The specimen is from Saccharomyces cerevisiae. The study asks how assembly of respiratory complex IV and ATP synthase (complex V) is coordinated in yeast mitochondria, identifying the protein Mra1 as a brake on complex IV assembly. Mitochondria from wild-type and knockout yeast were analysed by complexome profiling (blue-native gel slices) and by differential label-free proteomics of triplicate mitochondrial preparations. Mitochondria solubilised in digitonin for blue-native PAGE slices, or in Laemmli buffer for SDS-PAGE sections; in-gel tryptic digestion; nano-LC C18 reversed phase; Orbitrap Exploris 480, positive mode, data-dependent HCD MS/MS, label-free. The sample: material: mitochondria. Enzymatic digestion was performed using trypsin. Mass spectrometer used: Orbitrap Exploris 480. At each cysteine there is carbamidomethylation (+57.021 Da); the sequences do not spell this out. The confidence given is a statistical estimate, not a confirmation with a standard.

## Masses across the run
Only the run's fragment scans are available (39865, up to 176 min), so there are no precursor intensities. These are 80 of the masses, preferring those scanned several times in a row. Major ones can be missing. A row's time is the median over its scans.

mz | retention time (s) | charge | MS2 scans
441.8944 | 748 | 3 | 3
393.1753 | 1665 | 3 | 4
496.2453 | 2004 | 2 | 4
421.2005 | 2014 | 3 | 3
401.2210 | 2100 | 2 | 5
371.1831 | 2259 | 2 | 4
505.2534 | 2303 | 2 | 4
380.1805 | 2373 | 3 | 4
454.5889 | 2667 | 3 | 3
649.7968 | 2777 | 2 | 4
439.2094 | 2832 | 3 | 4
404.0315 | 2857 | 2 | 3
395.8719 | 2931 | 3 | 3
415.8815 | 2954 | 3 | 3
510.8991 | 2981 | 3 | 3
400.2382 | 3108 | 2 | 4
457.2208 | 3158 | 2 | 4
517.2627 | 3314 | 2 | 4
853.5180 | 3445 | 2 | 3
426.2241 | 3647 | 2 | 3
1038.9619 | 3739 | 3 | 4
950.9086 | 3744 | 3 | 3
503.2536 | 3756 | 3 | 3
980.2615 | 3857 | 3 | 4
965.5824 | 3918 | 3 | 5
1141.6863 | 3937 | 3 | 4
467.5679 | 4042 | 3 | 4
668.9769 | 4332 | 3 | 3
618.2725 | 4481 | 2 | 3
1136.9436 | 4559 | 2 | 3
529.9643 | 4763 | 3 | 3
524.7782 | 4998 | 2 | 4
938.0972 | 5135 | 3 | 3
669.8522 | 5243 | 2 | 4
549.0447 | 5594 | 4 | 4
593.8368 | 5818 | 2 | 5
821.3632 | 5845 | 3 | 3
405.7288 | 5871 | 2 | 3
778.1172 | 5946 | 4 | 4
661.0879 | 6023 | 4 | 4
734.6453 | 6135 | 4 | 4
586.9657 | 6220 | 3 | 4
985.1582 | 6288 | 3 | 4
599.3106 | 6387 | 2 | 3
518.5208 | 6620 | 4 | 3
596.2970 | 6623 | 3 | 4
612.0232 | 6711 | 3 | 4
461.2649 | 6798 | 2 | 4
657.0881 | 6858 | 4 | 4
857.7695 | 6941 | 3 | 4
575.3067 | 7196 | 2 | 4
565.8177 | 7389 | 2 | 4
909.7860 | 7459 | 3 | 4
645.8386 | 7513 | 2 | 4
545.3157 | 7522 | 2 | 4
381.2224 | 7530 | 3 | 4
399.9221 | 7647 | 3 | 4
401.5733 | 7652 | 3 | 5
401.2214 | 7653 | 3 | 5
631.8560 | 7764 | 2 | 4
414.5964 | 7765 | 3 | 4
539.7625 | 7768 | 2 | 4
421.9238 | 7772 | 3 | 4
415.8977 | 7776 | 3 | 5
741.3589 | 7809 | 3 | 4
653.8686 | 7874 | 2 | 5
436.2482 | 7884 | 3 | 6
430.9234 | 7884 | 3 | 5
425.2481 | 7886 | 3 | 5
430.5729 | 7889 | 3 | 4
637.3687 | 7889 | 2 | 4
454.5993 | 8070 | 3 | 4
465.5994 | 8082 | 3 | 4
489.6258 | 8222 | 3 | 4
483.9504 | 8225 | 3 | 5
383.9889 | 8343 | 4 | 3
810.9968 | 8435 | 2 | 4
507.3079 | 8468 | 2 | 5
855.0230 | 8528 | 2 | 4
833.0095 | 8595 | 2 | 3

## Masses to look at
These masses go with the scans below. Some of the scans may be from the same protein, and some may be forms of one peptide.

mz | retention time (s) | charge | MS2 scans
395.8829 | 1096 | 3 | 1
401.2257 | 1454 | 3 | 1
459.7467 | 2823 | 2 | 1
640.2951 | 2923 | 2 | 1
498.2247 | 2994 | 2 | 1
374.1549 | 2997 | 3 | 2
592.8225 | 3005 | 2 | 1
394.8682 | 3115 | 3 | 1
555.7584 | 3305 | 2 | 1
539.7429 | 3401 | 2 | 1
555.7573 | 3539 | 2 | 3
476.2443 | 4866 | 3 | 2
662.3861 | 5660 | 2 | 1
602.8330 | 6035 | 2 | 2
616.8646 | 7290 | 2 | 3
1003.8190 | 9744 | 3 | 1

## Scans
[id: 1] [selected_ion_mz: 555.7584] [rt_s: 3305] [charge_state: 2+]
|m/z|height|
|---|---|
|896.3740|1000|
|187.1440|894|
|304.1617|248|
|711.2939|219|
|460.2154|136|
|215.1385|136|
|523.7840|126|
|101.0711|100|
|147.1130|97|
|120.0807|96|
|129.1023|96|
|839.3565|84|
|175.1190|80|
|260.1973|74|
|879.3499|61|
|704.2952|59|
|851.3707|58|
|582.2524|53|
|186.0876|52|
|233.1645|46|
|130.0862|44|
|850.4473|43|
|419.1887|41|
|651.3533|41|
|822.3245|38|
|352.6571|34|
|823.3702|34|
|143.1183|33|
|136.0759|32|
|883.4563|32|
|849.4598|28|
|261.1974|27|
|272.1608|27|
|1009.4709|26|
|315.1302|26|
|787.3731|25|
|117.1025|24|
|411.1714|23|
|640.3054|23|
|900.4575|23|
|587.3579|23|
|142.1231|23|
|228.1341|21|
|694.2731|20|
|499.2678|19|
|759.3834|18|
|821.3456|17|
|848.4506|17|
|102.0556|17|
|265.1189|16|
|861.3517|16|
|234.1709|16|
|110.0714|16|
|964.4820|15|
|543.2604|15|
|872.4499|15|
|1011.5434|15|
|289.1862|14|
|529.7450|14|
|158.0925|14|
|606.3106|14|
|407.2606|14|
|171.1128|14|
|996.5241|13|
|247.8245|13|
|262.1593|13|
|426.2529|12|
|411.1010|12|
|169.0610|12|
Proposed peptide: no reliable match

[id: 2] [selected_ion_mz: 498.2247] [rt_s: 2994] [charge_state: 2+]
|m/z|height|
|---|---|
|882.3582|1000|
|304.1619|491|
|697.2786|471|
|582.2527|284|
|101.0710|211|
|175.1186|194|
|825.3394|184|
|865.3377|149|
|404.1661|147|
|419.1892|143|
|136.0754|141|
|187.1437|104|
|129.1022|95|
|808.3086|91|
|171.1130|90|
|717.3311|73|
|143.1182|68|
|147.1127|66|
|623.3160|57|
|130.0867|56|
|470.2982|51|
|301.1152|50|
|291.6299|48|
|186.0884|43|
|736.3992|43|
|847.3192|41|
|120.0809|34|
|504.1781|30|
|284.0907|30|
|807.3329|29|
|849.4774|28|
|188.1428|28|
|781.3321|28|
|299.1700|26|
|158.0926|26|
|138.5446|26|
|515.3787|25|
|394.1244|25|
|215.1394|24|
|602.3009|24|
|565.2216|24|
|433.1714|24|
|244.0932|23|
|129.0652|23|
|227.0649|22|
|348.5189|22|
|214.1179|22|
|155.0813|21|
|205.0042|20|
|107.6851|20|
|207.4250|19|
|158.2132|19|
Proposed peptide: LGQDYDER (very high, 99%)
From: Prohibitin-2 (PHB2, P50085)
Assigned peaks: 101.0710 is immonium Q, 136.0754 is immonium Y, 143.1182 is a2+, 158.0926 is y1-NH3+, 171.1130 is b2+, 175.1186 is y1+, 186.0884 is internal-GQ, 244.0932 is internal-QD, 291.6299 is y4++, 299.1700 is b3+, 301.1152 is internal-GQD, 304.1619 is y2+, 394.1244 is internal-DYD, 404.1661 is y6-H2O++, 419.1892 is y3+, 433.1714 is y7-NH3++, 565.2216 is y4-NH3+, 582.2527 is y4+, 697.2786 is y5+, 807.3329 is y6-H2O+, 808.3086 is y6-NH3+, 825.3394 is y6+, 865.3377 is y7-NH3+, 882.3582 is y7+

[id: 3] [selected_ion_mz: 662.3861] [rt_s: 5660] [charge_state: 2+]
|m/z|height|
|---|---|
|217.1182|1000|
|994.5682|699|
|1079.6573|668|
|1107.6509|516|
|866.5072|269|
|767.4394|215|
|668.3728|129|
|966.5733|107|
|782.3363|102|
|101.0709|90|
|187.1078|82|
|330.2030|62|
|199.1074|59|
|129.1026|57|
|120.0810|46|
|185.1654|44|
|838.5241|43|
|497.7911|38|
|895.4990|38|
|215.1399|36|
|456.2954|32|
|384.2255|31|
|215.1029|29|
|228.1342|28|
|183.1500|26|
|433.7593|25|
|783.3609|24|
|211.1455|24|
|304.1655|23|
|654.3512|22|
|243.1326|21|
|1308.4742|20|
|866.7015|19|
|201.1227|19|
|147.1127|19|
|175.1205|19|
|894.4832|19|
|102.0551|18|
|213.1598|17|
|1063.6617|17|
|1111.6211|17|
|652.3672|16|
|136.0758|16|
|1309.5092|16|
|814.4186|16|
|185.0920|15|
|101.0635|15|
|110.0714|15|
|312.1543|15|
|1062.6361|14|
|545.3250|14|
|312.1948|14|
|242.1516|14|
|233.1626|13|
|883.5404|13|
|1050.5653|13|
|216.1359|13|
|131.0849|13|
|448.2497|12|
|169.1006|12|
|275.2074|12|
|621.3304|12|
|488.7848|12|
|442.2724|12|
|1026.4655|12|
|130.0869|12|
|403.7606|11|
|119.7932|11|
Proposed peptide: VLSRPDVVQLPT (very high, 99%)
From: Prohibitin-2 (PHB2, P50085)
Assigned peaks: 101.0709 is immonium Q, 102.0551 is y1-H2O+, 183.1500 is internal-LP-CO, 185.1654 is a2+, 187.1078 is internal-DV-CO, 199.1074 is y2-H2O+, 201.1227 is internal-LS, 211.1455 is internal-LP, 213.1598 is b2+, 215.1029 is internal-DV, 217.1182 is y2+, 228.1342 is internal-VQ, 242.1516 is internal-QL, 312.1543 is internal-PDV, 312.1948 is y3-H2O+, 330.2030 is y3+, 384.2255 is b7++, 433.7593 is b8++, 456.2954 is b4+, 488.7848 is b9-H2O++, 497.7911 is b9++, 545.3250 is b10-H2O++, 652.3672 is internal-PDVVQL, 668.3728 is b6+, 767.4394 is b7+, 866.5072 is b8+, 966.5733 is a9+, 994.5682 is b9+, 1079.6573 is a10+, 1107.6509 is b10+, 1111.6211 is y10+

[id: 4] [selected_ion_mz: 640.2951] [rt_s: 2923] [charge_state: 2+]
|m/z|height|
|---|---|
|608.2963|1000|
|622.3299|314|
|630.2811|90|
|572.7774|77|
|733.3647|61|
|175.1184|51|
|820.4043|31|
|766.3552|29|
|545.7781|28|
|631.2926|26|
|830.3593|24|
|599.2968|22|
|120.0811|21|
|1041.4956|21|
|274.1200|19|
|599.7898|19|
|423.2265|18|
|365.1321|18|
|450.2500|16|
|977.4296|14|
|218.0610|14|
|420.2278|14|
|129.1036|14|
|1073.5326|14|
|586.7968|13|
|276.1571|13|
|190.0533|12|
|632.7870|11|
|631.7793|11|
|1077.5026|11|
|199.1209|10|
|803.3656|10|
Proposed peptide: [Acetyl]-M[Oxidation]NRSPGEFQR (very high, 99%)
From: Prohibitin-2 (PHB2, P50085)
Assigned peaks: 120.0811 is immonium F, 175.1184 is y1+, 190.0533 is b1+, 450.2500 is y3+, 545.7781 is y9++, 631.2926 is prec-H2O++, 631.7793 is prec-NH3++, 733.3647 is y6+, 766.3552 is b7-CH4SO+, 803.3656 is y7-NH3+, 820.4043 is y7+, 830.3593 is b7+, 977.4296 is b8+, 1073.5326 is y9-NH3+

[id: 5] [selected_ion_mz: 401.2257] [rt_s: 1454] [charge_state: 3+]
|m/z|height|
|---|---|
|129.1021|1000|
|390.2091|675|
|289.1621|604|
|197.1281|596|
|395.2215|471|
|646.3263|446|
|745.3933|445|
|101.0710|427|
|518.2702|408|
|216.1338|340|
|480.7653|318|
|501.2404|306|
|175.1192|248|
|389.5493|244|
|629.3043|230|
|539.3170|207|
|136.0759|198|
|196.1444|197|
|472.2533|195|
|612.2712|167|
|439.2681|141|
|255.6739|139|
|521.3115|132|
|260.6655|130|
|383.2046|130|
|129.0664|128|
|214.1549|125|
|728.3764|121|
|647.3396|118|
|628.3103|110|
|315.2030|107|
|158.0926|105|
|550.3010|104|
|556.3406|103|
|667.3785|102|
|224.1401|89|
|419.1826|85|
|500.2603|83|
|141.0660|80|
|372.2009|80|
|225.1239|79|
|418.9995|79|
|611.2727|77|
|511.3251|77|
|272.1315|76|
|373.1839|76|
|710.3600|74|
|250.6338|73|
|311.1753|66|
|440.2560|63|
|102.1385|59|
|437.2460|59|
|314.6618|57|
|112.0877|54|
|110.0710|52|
Proposed peptide: QLSKVQQTGGR (very high, 99%)
From: Prohibitin-2 (PHB2, P50085)
Assigned peaks: 101.0710 is a1+, 112.0877 is immonium R-NH3, 158.0926 is y1-NH3+, 175.1192 is y1+, 214.1549 is a2+, 216.1338 is internal-SK, 224.1401 is b2-H2O+, 225.1239 is b2-NH3+, 250.6338 is y5-H2O++, 272.1315 is y3-NH3+, 289.1621 is y3+, 311.1753 is b3-H2O+, 314.6618 is y6-H2O++, 315.2030 is internal-SKV, 372.2009 is y4-H2O+, 373.1839 is y4-NH3+, 390.2091 is y4+, 395.2215 is prec-H2O+++, 437.2460 is y8++, 439.2681 is b4-H2O+, 440.2560 is b4-NH3+, 472.2533 is y9-NH3++, 480.7653 is y9++, 500.2603 is y5-H2O+, 501.2404 is y5-NH3+, 518.2702 is y5+, 539.3170 is b5-NH3+, 556.3406 is b5+, 628.3103 is y6-H2O+, 629.3043 is y6-NH3+, 646.3263 is y6+, 667.3785 is b6-NH3+, 728.3764 is y7-NH3+, 745.3933 is y7+

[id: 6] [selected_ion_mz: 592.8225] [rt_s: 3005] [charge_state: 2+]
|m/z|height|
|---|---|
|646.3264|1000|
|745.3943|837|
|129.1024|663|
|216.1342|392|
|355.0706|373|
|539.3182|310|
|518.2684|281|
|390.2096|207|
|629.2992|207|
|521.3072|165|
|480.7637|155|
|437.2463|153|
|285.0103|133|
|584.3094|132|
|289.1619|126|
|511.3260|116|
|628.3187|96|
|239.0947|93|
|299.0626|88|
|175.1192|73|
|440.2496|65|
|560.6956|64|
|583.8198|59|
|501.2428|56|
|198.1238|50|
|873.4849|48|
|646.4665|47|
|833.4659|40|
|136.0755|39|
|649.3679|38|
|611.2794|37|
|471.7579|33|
Compared with scan 5, this peptide measures about 17.02 Da lighter. Shared peaks include scan 5's y1+, y3+, y4+, y5+, y6+, y7+, y8++ and y9++. Moved by the same mass: scan 5's b5+ to 539.3182.
Proposed peptide: [Gln->pyro-Glu]-QLSKVQQTGGR (very high, 99%)
From: Prohibitin-2 (PHB2, P50085)
Assigned peaks: 175.1192 is y1+, 198.1238 is internal-SK-H2O, 216.1342 is internal-SK, 289.1619 is y3+, 390.2096 is y4+, 437.2463 is y8++, 440.2496 is b4+, 471.7579 is y9-H2O++, 480.7637 is y9++, 501.2428 is y5-NH3+, 511.3260 is a5+, 518.2684 is y5+, 521.3072 is b5-H2O+, 539.3182 is b5+, 583.8198 is prec-H2O++, 584.3094 is prec-NH3++, 628.3187 is y6-H2O+, 629.2992 is y6-NH3+, 646.3264 is y6+, 649.3679 is b6-H2O+, 745.3943 is y7+, 873.4849 is y8+

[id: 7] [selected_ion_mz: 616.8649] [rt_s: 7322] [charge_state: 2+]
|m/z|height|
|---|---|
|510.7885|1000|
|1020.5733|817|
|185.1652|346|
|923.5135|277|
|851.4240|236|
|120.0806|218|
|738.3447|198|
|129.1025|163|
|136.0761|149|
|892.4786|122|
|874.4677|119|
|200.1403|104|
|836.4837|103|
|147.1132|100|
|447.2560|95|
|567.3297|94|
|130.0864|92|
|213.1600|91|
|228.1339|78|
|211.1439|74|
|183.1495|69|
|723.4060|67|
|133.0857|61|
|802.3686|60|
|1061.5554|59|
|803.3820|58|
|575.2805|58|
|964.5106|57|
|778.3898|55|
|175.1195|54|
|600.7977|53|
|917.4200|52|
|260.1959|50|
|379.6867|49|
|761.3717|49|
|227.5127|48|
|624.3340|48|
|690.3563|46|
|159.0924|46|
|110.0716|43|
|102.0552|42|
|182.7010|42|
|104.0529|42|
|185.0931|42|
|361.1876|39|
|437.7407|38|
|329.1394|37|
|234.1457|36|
Proposed peptide: VLPSIVNEVLK, carrying a sodium ion in place of a proton (+21.982 Da) at an undetermined site (high, 90%)
From: Prohibitin-2 (PHB2, P50085)
Assigned peaks: 129.1025 is y1-H2O+, 130.0864 is y1-NH3+, 147.1132 is y1+, 183.1495 is internal-LP-CO, 185.0931 is internal-PS, 185.1652 is a2+, 211.1439 is internal-LP, 213.1600 is b2+, 260.1959 is y2+, 510.7885 is y9++, 567.3297 is y10++, 624.3340 is y5+, 723.4060 is y6+, 836.4837 is y7+, 874.4677 is b8+, 923.5135 is y8+, 1020.5733 is y9+

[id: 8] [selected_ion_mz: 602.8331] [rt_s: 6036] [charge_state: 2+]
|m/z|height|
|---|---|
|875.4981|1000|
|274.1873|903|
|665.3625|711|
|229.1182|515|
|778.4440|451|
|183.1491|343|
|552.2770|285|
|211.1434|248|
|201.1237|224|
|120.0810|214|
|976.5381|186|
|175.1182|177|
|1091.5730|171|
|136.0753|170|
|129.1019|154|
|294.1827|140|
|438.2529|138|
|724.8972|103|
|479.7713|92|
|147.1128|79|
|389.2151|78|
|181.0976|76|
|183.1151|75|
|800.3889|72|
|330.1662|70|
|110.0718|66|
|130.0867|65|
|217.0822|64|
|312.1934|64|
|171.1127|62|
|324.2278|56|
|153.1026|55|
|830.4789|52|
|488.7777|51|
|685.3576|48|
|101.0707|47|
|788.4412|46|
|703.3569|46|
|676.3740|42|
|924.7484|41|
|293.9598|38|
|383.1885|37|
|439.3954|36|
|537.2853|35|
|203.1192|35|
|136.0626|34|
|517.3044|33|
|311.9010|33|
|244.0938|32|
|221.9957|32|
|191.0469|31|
Proposed peptide: LDTPIIYDVR (very high, 99%)
From: Prohibitin-2 (PHB2, P50085)
Assigned peaks: 136.0753 is immonium Y, 175.1182 is y1+, 183.1491 is internal-PI-CO, 201.1237 is a2+, 211.1434 is internal-PI, 217.0822 is internal-DT, 229.1182 is b2+, 274.1873 is y2+, 294.1827 is internal-TPI-H2O, 312.1934 is internal-TPI, 324.2278 is internal-PII, 330.1662 is b3+, 389.2151 is y3+, 438.2529 is y7++, 479.7713 is y8-H2O++, 488.7777 is y8++, 537.2853 is y9-H2O++, 552.2770 is y4+, 665.3625 is y5+, 778.4440 is y6+, 875.4981 is y7+, 976.5381 is y8+, 1091.5730 is y9+

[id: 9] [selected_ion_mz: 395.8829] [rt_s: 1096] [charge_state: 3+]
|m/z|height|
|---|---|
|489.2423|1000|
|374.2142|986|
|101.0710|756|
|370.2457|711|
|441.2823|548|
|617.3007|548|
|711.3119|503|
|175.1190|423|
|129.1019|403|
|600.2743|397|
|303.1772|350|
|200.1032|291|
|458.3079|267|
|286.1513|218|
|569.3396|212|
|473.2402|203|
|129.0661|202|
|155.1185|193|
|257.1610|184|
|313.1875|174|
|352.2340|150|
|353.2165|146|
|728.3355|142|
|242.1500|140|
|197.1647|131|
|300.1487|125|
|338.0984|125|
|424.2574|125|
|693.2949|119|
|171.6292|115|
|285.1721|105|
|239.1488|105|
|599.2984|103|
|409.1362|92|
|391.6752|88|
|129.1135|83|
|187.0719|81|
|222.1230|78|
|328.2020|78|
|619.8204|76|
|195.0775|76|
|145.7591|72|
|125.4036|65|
Proposed peptide: KQIAQQDAQR (very high, 99%)
From: Prohibitin-2 (PHB2, P50085)
Assigned peaks: 101.0710 is immonium Q, 129.1135 is immonium R, 175.1190 is y1+, 187.0719 is internal-DA, 200.1032 is internal-AQ, 239.1488 is b2-H2O+, 242.1500 is internal-QI, 257.1610 is b2+, 285.1721 is b5++, 286.1513 is y2-NH3+, 300.1487 is y5-H2O++, 303.1772 is y2+, 313.1875 is internal-QIA, 352.2340 is b3-H2O+, 353.2165 is b3-NH3+, 370.2457 is b3+, 374.2142 is y3+, 424.2574 is b4-NH3+, 441.2823 is b4+, 489.2423 is y4+, 569.3396 is b5+, 600.2743 is y5-NH3+, 617.3007 is y5+, 728.3355 is y6-NH3+

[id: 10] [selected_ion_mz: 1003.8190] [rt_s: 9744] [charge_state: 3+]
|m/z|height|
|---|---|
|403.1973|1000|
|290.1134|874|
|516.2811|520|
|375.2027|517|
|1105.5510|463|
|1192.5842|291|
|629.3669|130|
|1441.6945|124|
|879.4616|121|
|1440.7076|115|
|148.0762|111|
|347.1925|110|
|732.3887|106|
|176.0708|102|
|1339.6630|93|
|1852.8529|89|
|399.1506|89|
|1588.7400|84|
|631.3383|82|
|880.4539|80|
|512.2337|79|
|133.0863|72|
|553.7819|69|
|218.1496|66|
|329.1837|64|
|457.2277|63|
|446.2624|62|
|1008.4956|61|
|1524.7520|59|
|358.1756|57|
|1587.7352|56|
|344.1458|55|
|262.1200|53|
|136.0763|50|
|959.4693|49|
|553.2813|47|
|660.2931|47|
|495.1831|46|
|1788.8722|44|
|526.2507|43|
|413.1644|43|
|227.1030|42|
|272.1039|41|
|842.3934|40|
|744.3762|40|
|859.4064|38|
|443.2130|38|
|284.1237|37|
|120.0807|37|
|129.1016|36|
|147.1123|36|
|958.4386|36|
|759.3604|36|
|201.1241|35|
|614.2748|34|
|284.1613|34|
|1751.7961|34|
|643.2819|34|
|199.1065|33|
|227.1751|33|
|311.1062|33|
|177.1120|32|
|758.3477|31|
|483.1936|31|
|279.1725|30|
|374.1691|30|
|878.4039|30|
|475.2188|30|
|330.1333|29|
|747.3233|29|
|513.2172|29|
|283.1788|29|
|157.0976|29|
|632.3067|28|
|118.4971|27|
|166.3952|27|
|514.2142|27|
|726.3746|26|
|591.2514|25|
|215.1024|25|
Proposed peptide: [Formyl]-FNILLDDVSITYM[Oxidation]TFSPEFTNAVEAK (high, 90%)
From: Prohibitin-2 (PHB2, P50085)
Assigned peaks: 120.0807 is immonium F, 129.1016 is y1-H2O+, 136.0763 is immonium Y, 147.1123 is y1+, 148.0762 is a1+, 176.0708 is b1+, 199.1065 is internal-PE-CO, 201.1241 is y2-NH3+, 215.1024 is internal-DV, 218.1496 is y2+, 227.1030 is internal-PE, 227.1751 is internal-IL, 262.1200 is a2+, 272.1039 is b2-H2O+, 290.1134 is b2+, 311.1062 is internal-YM[Oxidation], 329.1837 is y3-H2O+, 344.1458 is internal-LDD, 347.1925 is y3+, 374.1691 is internal-PEF, 375.2027 is a3+, 403.1973 is b3+, 443.2130 is internal-LDDV, 446.2624 is y4+, 457.2277 is internal-LLDD, 475.2188 is internal-PEFT, 483.1936 is internal-M[Oxidation]TFS, 516.2811 is b4+, 553.2813 is y10++, 629.3669 is b5+, 631.3383 is y6+, 726.3746 is b6-H2O+, 732.3887 is y7+, 842.3934 is b7-NH3+, 879.4616 is y8+, 1008.4956 is y9+, 1105.5510 is y10+, 1192.5842 is y11+, 1339.6630 is y12+, 1440.7076 is y13+, 1587.7352 is y14+, 1588.7400 is y14+ 13C

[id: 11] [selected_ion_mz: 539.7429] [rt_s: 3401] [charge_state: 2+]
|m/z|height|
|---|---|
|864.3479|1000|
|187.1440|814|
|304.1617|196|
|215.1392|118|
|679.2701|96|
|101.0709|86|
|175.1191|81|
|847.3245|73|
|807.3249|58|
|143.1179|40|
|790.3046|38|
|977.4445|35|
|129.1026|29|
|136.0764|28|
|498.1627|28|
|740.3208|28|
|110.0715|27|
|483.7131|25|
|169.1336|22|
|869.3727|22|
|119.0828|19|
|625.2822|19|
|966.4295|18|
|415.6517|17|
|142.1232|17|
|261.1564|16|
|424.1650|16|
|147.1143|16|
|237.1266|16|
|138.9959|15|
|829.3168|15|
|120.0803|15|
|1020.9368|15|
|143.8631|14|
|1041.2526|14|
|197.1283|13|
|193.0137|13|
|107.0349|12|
Proposed peptide: TLGQD[Dehydrated]YDER (low, 45%); else TLGQDYD[Dehydrated]ER (low, 45%)
Positional isomers that this scan does not fully resolve.
From: Prohibitin-2 (PHB2, P50085)
Assigned peaks under the best match: 101.0709 is immonium Q, 136.0764 is immonium Y, 175.1191 is y1+, 187.1440 is a2+, 197.1283 is b2-H2O+, 215.1392 is b2+, 304.1617 is y2+, 424.1650 is y7-NH3++, 679.2701 is y5+, 790.3046 is y6-NH3+, 807.3249 is y6+, 847.3245 is y7-NH3+, 864.3479 is y7+

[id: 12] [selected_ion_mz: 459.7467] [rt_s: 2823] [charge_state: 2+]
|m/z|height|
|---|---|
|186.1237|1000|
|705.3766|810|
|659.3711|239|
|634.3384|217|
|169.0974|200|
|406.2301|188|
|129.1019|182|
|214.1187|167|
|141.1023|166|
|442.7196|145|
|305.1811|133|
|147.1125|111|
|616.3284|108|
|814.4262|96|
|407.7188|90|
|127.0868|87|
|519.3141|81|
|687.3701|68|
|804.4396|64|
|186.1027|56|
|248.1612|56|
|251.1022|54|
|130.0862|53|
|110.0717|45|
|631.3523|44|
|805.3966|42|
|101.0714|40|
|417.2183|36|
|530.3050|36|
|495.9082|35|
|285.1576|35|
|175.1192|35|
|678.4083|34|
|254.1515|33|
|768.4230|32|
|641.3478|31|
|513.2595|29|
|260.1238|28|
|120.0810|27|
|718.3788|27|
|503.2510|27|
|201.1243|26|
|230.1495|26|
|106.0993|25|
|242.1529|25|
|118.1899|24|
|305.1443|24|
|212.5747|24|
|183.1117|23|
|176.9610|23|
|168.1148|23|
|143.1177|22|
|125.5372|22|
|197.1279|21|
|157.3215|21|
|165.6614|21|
Proposed peptide: NVAS[Formyl]LTGTK (high, 90%)
From: Prohibitin-2 (PHB2, P50085)
Assigned peaks: 129.1019 is y1-H2O+, 130.0862 is y1-NH3+, 147.1125 is y1+, 186.1237 is a2+, 214.1187 is b2+, 230.1495 is y2-H2O+, 248.1612 is y2+, 260.1238 is internal-TGT, 285.1576 is b3+, 305.1811 is y3+, 406.2301 is y4+, 513.2595 is b5+, 519.3141 is y5+, 616.3284 is y6-H2O+, 634.3384 is y6+, 687.3701 is y7-H2O+, 705.3766 is y7+, 804.4396 is y8+

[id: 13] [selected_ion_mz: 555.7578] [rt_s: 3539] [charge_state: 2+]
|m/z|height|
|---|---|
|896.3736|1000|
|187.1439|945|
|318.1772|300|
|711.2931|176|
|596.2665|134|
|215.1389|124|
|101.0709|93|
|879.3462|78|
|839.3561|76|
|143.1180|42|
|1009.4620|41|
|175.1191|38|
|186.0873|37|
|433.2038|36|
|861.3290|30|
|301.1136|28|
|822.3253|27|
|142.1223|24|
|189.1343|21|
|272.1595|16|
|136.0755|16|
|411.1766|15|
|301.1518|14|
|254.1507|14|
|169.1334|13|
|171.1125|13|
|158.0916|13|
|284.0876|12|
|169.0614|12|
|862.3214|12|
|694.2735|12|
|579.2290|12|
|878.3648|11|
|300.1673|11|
Proposed peptide: TLGQDYDE[Methyl]R (high, 90%)
From: Prohibitin-2 (PHB2, P50085)
Assigned peaks: 101.0709 is immonium Q, 136.0755 is immonium Y, 143.1180 is internal-LG-CO, 158.0916 is y1-NH3+, 171.1125 is internal-LG, 175.1191 is y1+, 186.0873 is internal-GQ, 187.1439 is a2+, 215.1389 is b2+, 254.1507 is b3-H2O+, 272.1595 is b3+, 300.1673 is y2-H2O+, 301.1136 is internal-GQD, 301.1518 is y2-NH3+, 318.1772 is y2+, 411.1766 is y6-H2O++, 433.2038 is y3+, 596.2665 is y4+, 694.2735 is y5-NH3+, 711.2931 is y5+, 822.3253 is y6-NH3+, 839.3561 is y6+, 878.3648 is y7-H2O+, 879.3462 is y7-NH3+, 896.3736 is y7+, 1009.4620 is y8+

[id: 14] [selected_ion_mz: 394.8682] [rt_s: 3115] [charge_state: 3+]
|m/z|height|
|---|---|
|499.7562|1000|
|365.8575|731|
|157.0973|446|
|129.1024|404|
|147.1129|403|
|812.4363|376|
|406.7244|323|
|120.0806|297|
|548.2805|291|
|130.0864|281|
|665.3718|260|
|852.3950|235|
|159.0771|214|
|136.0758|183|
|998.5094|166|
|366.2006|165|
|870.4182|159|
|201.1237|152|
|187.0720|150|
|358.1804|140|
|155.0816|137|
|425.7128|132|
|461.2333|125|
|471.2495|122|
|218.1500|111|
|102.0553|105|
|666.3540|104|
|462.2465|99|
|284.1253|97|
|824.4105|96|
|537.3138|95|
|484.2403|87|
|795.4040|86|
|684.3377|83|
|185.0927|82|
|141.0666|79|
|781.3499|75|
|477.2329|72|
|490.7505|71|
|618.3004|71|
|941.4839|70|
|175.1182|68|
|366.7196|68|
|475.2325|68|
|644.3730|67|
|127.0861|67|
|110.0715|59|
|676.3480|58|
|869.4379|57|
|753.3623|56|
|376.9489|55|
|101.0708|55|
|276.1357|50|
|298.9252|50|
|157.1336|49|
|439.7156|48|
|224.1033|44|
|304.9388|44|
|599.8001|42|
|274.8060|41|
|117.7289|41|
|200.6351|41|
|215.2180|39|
Proposed peptide: SPGEFQRYAK (very high, 99%)
From: Prohibitin-2 (PHB2, P50085)
Assigned peaks: 101.0708 is immonium Q, 102.0553 is immonium E, 120.0806 is immonium F, 127.0861 is internal-PG-CO, 129.1024 is y1-H2O+, 130.0864 is y1-NH3+, 136.0758 is immonium Y, 147.1129 is y1+, 155.0816 is internal-PG, 157.0973 is a2+, 159.0771 is internal-GE-CO, 185.0927 is b2+, 187.0720 is internal-GE, 201.1237 is y2-NH3+, 218.1500 is y2+, 224.1033 is b3-H2O+, 276.1357 is internal-FQ, 284.1253 is internal-PGE, 365.8575 is y9+++, 406.7244 is y6++, 471.2495 is y7++, 490.7505 is y8-H2O++, 499.7562 is y8++, 537.3138 is y4+, 548.2805 is y9++, 665.3718 is y5+, 812.4363 is y6+, 941.4839 is y7+, 998.5094 is y8+

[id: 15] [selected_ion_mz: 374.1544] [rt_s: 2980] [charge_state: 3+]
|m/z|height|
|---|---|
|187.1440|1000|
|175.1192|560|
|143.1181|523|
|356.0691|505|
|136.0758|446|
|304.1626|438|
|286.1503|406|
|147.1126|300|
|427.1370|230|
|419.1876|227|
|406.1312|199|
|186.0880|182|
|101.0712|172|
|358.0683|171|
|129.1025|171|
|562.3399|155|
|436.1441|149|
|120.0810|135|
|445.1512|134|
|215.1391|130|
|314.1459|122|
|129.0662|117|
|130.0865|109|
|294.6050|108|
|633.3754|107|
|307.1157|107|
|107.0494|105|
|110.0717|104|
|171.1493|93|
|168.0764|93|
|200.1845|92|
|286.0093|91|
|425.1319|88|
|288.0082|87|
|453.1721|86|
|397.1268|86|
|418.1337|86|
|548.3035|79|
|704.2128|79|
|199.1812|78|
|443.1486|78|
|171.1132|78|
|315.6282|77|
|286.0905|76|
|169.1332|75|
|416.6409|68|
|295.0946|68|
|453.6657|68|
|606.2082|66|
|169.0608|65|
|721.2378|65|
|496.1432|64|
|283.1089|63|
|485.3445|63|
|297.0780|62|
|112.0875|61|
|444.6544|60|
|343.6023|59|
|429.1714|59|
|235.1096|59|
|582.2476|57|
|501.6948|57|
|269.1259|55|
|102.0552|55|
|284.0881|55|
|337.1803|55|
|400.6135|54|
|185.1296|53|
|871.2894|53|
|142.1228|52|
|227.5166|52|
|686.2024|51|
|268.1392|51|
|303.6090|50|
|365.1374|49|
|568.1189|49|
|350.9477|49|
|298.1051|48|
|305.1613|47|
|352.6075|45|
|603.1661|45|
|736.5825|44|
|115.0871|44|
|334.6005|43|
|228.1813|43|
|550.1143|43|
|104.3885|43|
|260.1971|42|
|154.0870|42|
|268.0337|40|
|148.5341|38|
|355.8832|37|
Compared with scan 13, the neutral mass is about 9.94 Da heavier. Recurring here: that scan's b2+ and y1+. Shifted by that mass: scan 13's y3+ to 443.1486, y4+ to 606.2082, y5+ to 721.2378.
Proposed peptide: TLGQDYDER plus an aluminium ion in place of three protons (+23.958 Da), site not determined (high, 90%)
From: Prohibitin-2 (PHB2, P50085)
Assigned peaks: 101.0712 is immonium Q, 102.0552 is immonium E, 112.0875 is immonium R-NH3, 136.0758 is immonium Y, 175.1192 is y1+, 187.1440 is a2+, 215.1391 is b2+, 286.1503 is y2-H2O+, 294.6050 is y4-H2O++, 295.0946 is y4-NH3++, 303.6090 is y4++, 304.1626 is y2+, 352.6075 is y5-NH3++, 416.6409 is y6-NH3++, 425.1319 is y3-H2O+, 443.1486 is y3+, 444.6544 is y7-H2O++, 445.1512 is y7-NH3++, 453.6657 is y7++, 501.6948 is y8-NH3++, 606.2082 is y4+, 704.2128 is y5-NH3+, 721.2378 is y5+

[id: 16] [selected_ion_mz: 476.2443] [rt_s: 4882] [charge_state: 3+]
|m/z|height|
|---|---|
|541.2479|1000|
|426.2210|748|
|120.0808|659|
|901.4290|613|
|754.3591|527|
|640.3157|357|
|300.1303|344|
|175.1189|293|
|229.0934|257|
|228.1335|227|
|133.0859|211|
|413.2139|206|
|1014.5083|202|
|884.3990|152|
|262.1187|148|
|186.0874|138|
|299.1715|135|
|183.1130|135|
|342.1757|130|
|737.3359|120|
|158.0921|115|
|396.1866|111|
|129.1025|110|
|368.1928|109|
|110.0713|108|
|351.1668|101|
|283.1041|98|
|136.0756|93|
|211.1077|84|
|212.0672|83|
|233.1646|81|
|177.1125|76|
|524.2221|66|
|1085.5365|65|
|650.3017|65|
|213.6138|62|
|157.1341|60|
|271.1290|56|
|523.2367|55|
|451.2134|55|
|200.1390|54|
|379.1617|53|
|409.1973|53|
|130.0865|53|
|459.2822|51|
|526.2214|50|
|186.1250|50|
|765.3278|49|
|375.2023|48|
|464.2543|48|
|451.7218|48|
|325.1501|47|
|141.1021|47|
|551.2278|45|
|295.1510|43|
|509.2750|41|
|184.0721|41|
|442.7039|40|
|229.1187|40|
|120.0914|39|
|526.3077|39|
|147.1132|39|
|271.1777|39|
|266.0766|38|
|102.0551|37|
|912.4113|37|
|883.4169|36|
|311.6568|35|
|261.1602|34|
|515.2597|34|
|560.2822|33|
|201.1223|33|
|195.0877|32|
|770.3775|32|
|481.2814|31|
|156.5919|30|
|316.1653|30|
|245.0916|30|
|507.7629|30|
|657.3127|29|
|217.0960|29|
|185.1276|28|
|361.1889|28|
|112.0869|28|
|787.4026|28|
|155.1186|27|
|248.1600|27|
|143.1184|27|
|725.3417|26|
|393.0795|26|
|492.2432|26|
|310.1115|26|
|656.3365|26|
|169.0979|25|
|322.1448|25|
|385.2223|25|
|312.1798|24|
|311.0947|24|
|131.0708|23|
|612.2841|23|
Proposed peptide: INNALFNVDGGHR (very high, 99%)
From: Prohibitin-2 (PHB2, P50085)
Assigned peaks: 110.0713 is immonium H, 112.0869 is immonium R-NH3, 120.0808 is immonium F, 156.5919 is y2++, 157.1341 is internal-AL-CO, 158.0921 is y1-NH3+, 175.1189 is y1+, 185.1276 is internal-AL, 186.0874 is internal-NA, 195.0877 is internal-GH, 200.1390 is a2+, 211.1077 is b2-NH3+, 213.6138 is y4++, 228.1335 is b2+, 229.0934 is internal-NN, 233.1646 is internal-LF-CO, 261.1602 is internal-LF, 262.1187 is y5-H2O++, 271.1290 is y5++, 295.1510 is y2-NH3+, 299.1715 is internal-NAL, 300.1303 is internal-NNA, 311.6568 is y6-H2O++, 312.1798 is y2+, 325.1501 is b3-NH3+, 342.1757 is b3+, 361.1889 is internal-FNV, 375.2023 is internal-LFN, 385.2223 is a4+, 396.1866 is b4-NH3+, 409.1973 is y4-NH3+, 413.2139 is b4+, 426.2210 is y4+, 442.7039 is y8-NH3++, 451.2134 is y8++, 507.7629 is y9++, 509.2750 is b5-NH3+, 523.2367 is y5-H2O+, 524.2221 is y5-NH3+, 526.3077 is b5+, 541.2479 is y5+, 640.3157 is y6+, 656.3365 is b6-NH3+, 657.3127 is y12++, 737.3359 is y7-NH3+, 754.3591 is y7+, 770.3775 is b7-NH3+, 787.4026 is b7+, 883.4169 is y8-H2O+, 884.3990 is y8-NH3+, 901.4290 is y8+, 1014.5083 is y9+, 1085.5365 is y10+

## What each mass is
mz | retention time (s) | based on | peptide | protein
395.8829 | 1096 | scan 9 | KQIAQQDAQR | PHB2
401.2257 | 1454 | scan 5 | QLSKVQQTGGR | PHB2
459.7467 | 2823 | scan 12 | NVAS[Formyl]LTGTK | PHB2
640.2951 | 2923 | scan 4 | [Acetyl]-M[Oxidation]NRSPGEFQR | PHB2
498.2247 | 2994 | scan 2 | LGQDYDER | PHB2
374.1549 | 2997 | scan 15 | TLGQDYDER with an aluminium ion in place of three protons (+23.958 Da) (unlocalised) | PHB2
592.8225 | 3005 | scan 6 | [Gln->pyro-Glu]-QLSKVQQTGGR | PHB2
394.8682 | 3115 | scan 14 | SPGEFQRYAK | PHB2
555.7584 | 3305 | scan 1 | unlabelled | -
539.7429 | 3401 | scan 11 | TLGQD[Dehydrated]YDER (site uncertain) | PHB2
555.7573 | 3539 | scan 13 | TLGQDYDE[Methyl]R | PHB2
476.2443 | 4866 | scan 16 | INNALFNVDGGHR | PHB2
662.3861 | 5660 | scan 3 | VLSRPDVVQLPT | PHB2
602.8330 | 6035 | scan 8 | LDTPIIYDVR | PHB2
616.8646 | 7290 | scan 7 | VLPSIVNEVLK with a sodium ion in place of a proton (+21.982 Da); the site is not settled | PHB2
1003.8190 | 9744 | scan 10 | [Formyl]-FNILLDDVSITYM[Oxidation]TFSPEFTNAVEAK | PHB2

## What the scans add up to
- Scans 2, 3, 4, 5, 6, 7, 8, 9, 10, 11, 12, 13, 14, 15 and 16: 12 peptides of Prohibitin-2 (PHB2, P50085). These scans cover residues 1-13, 18-28, 54-66, 92-101, 106-114, 125-136, 140-159 and 192-226 of its 310 residues.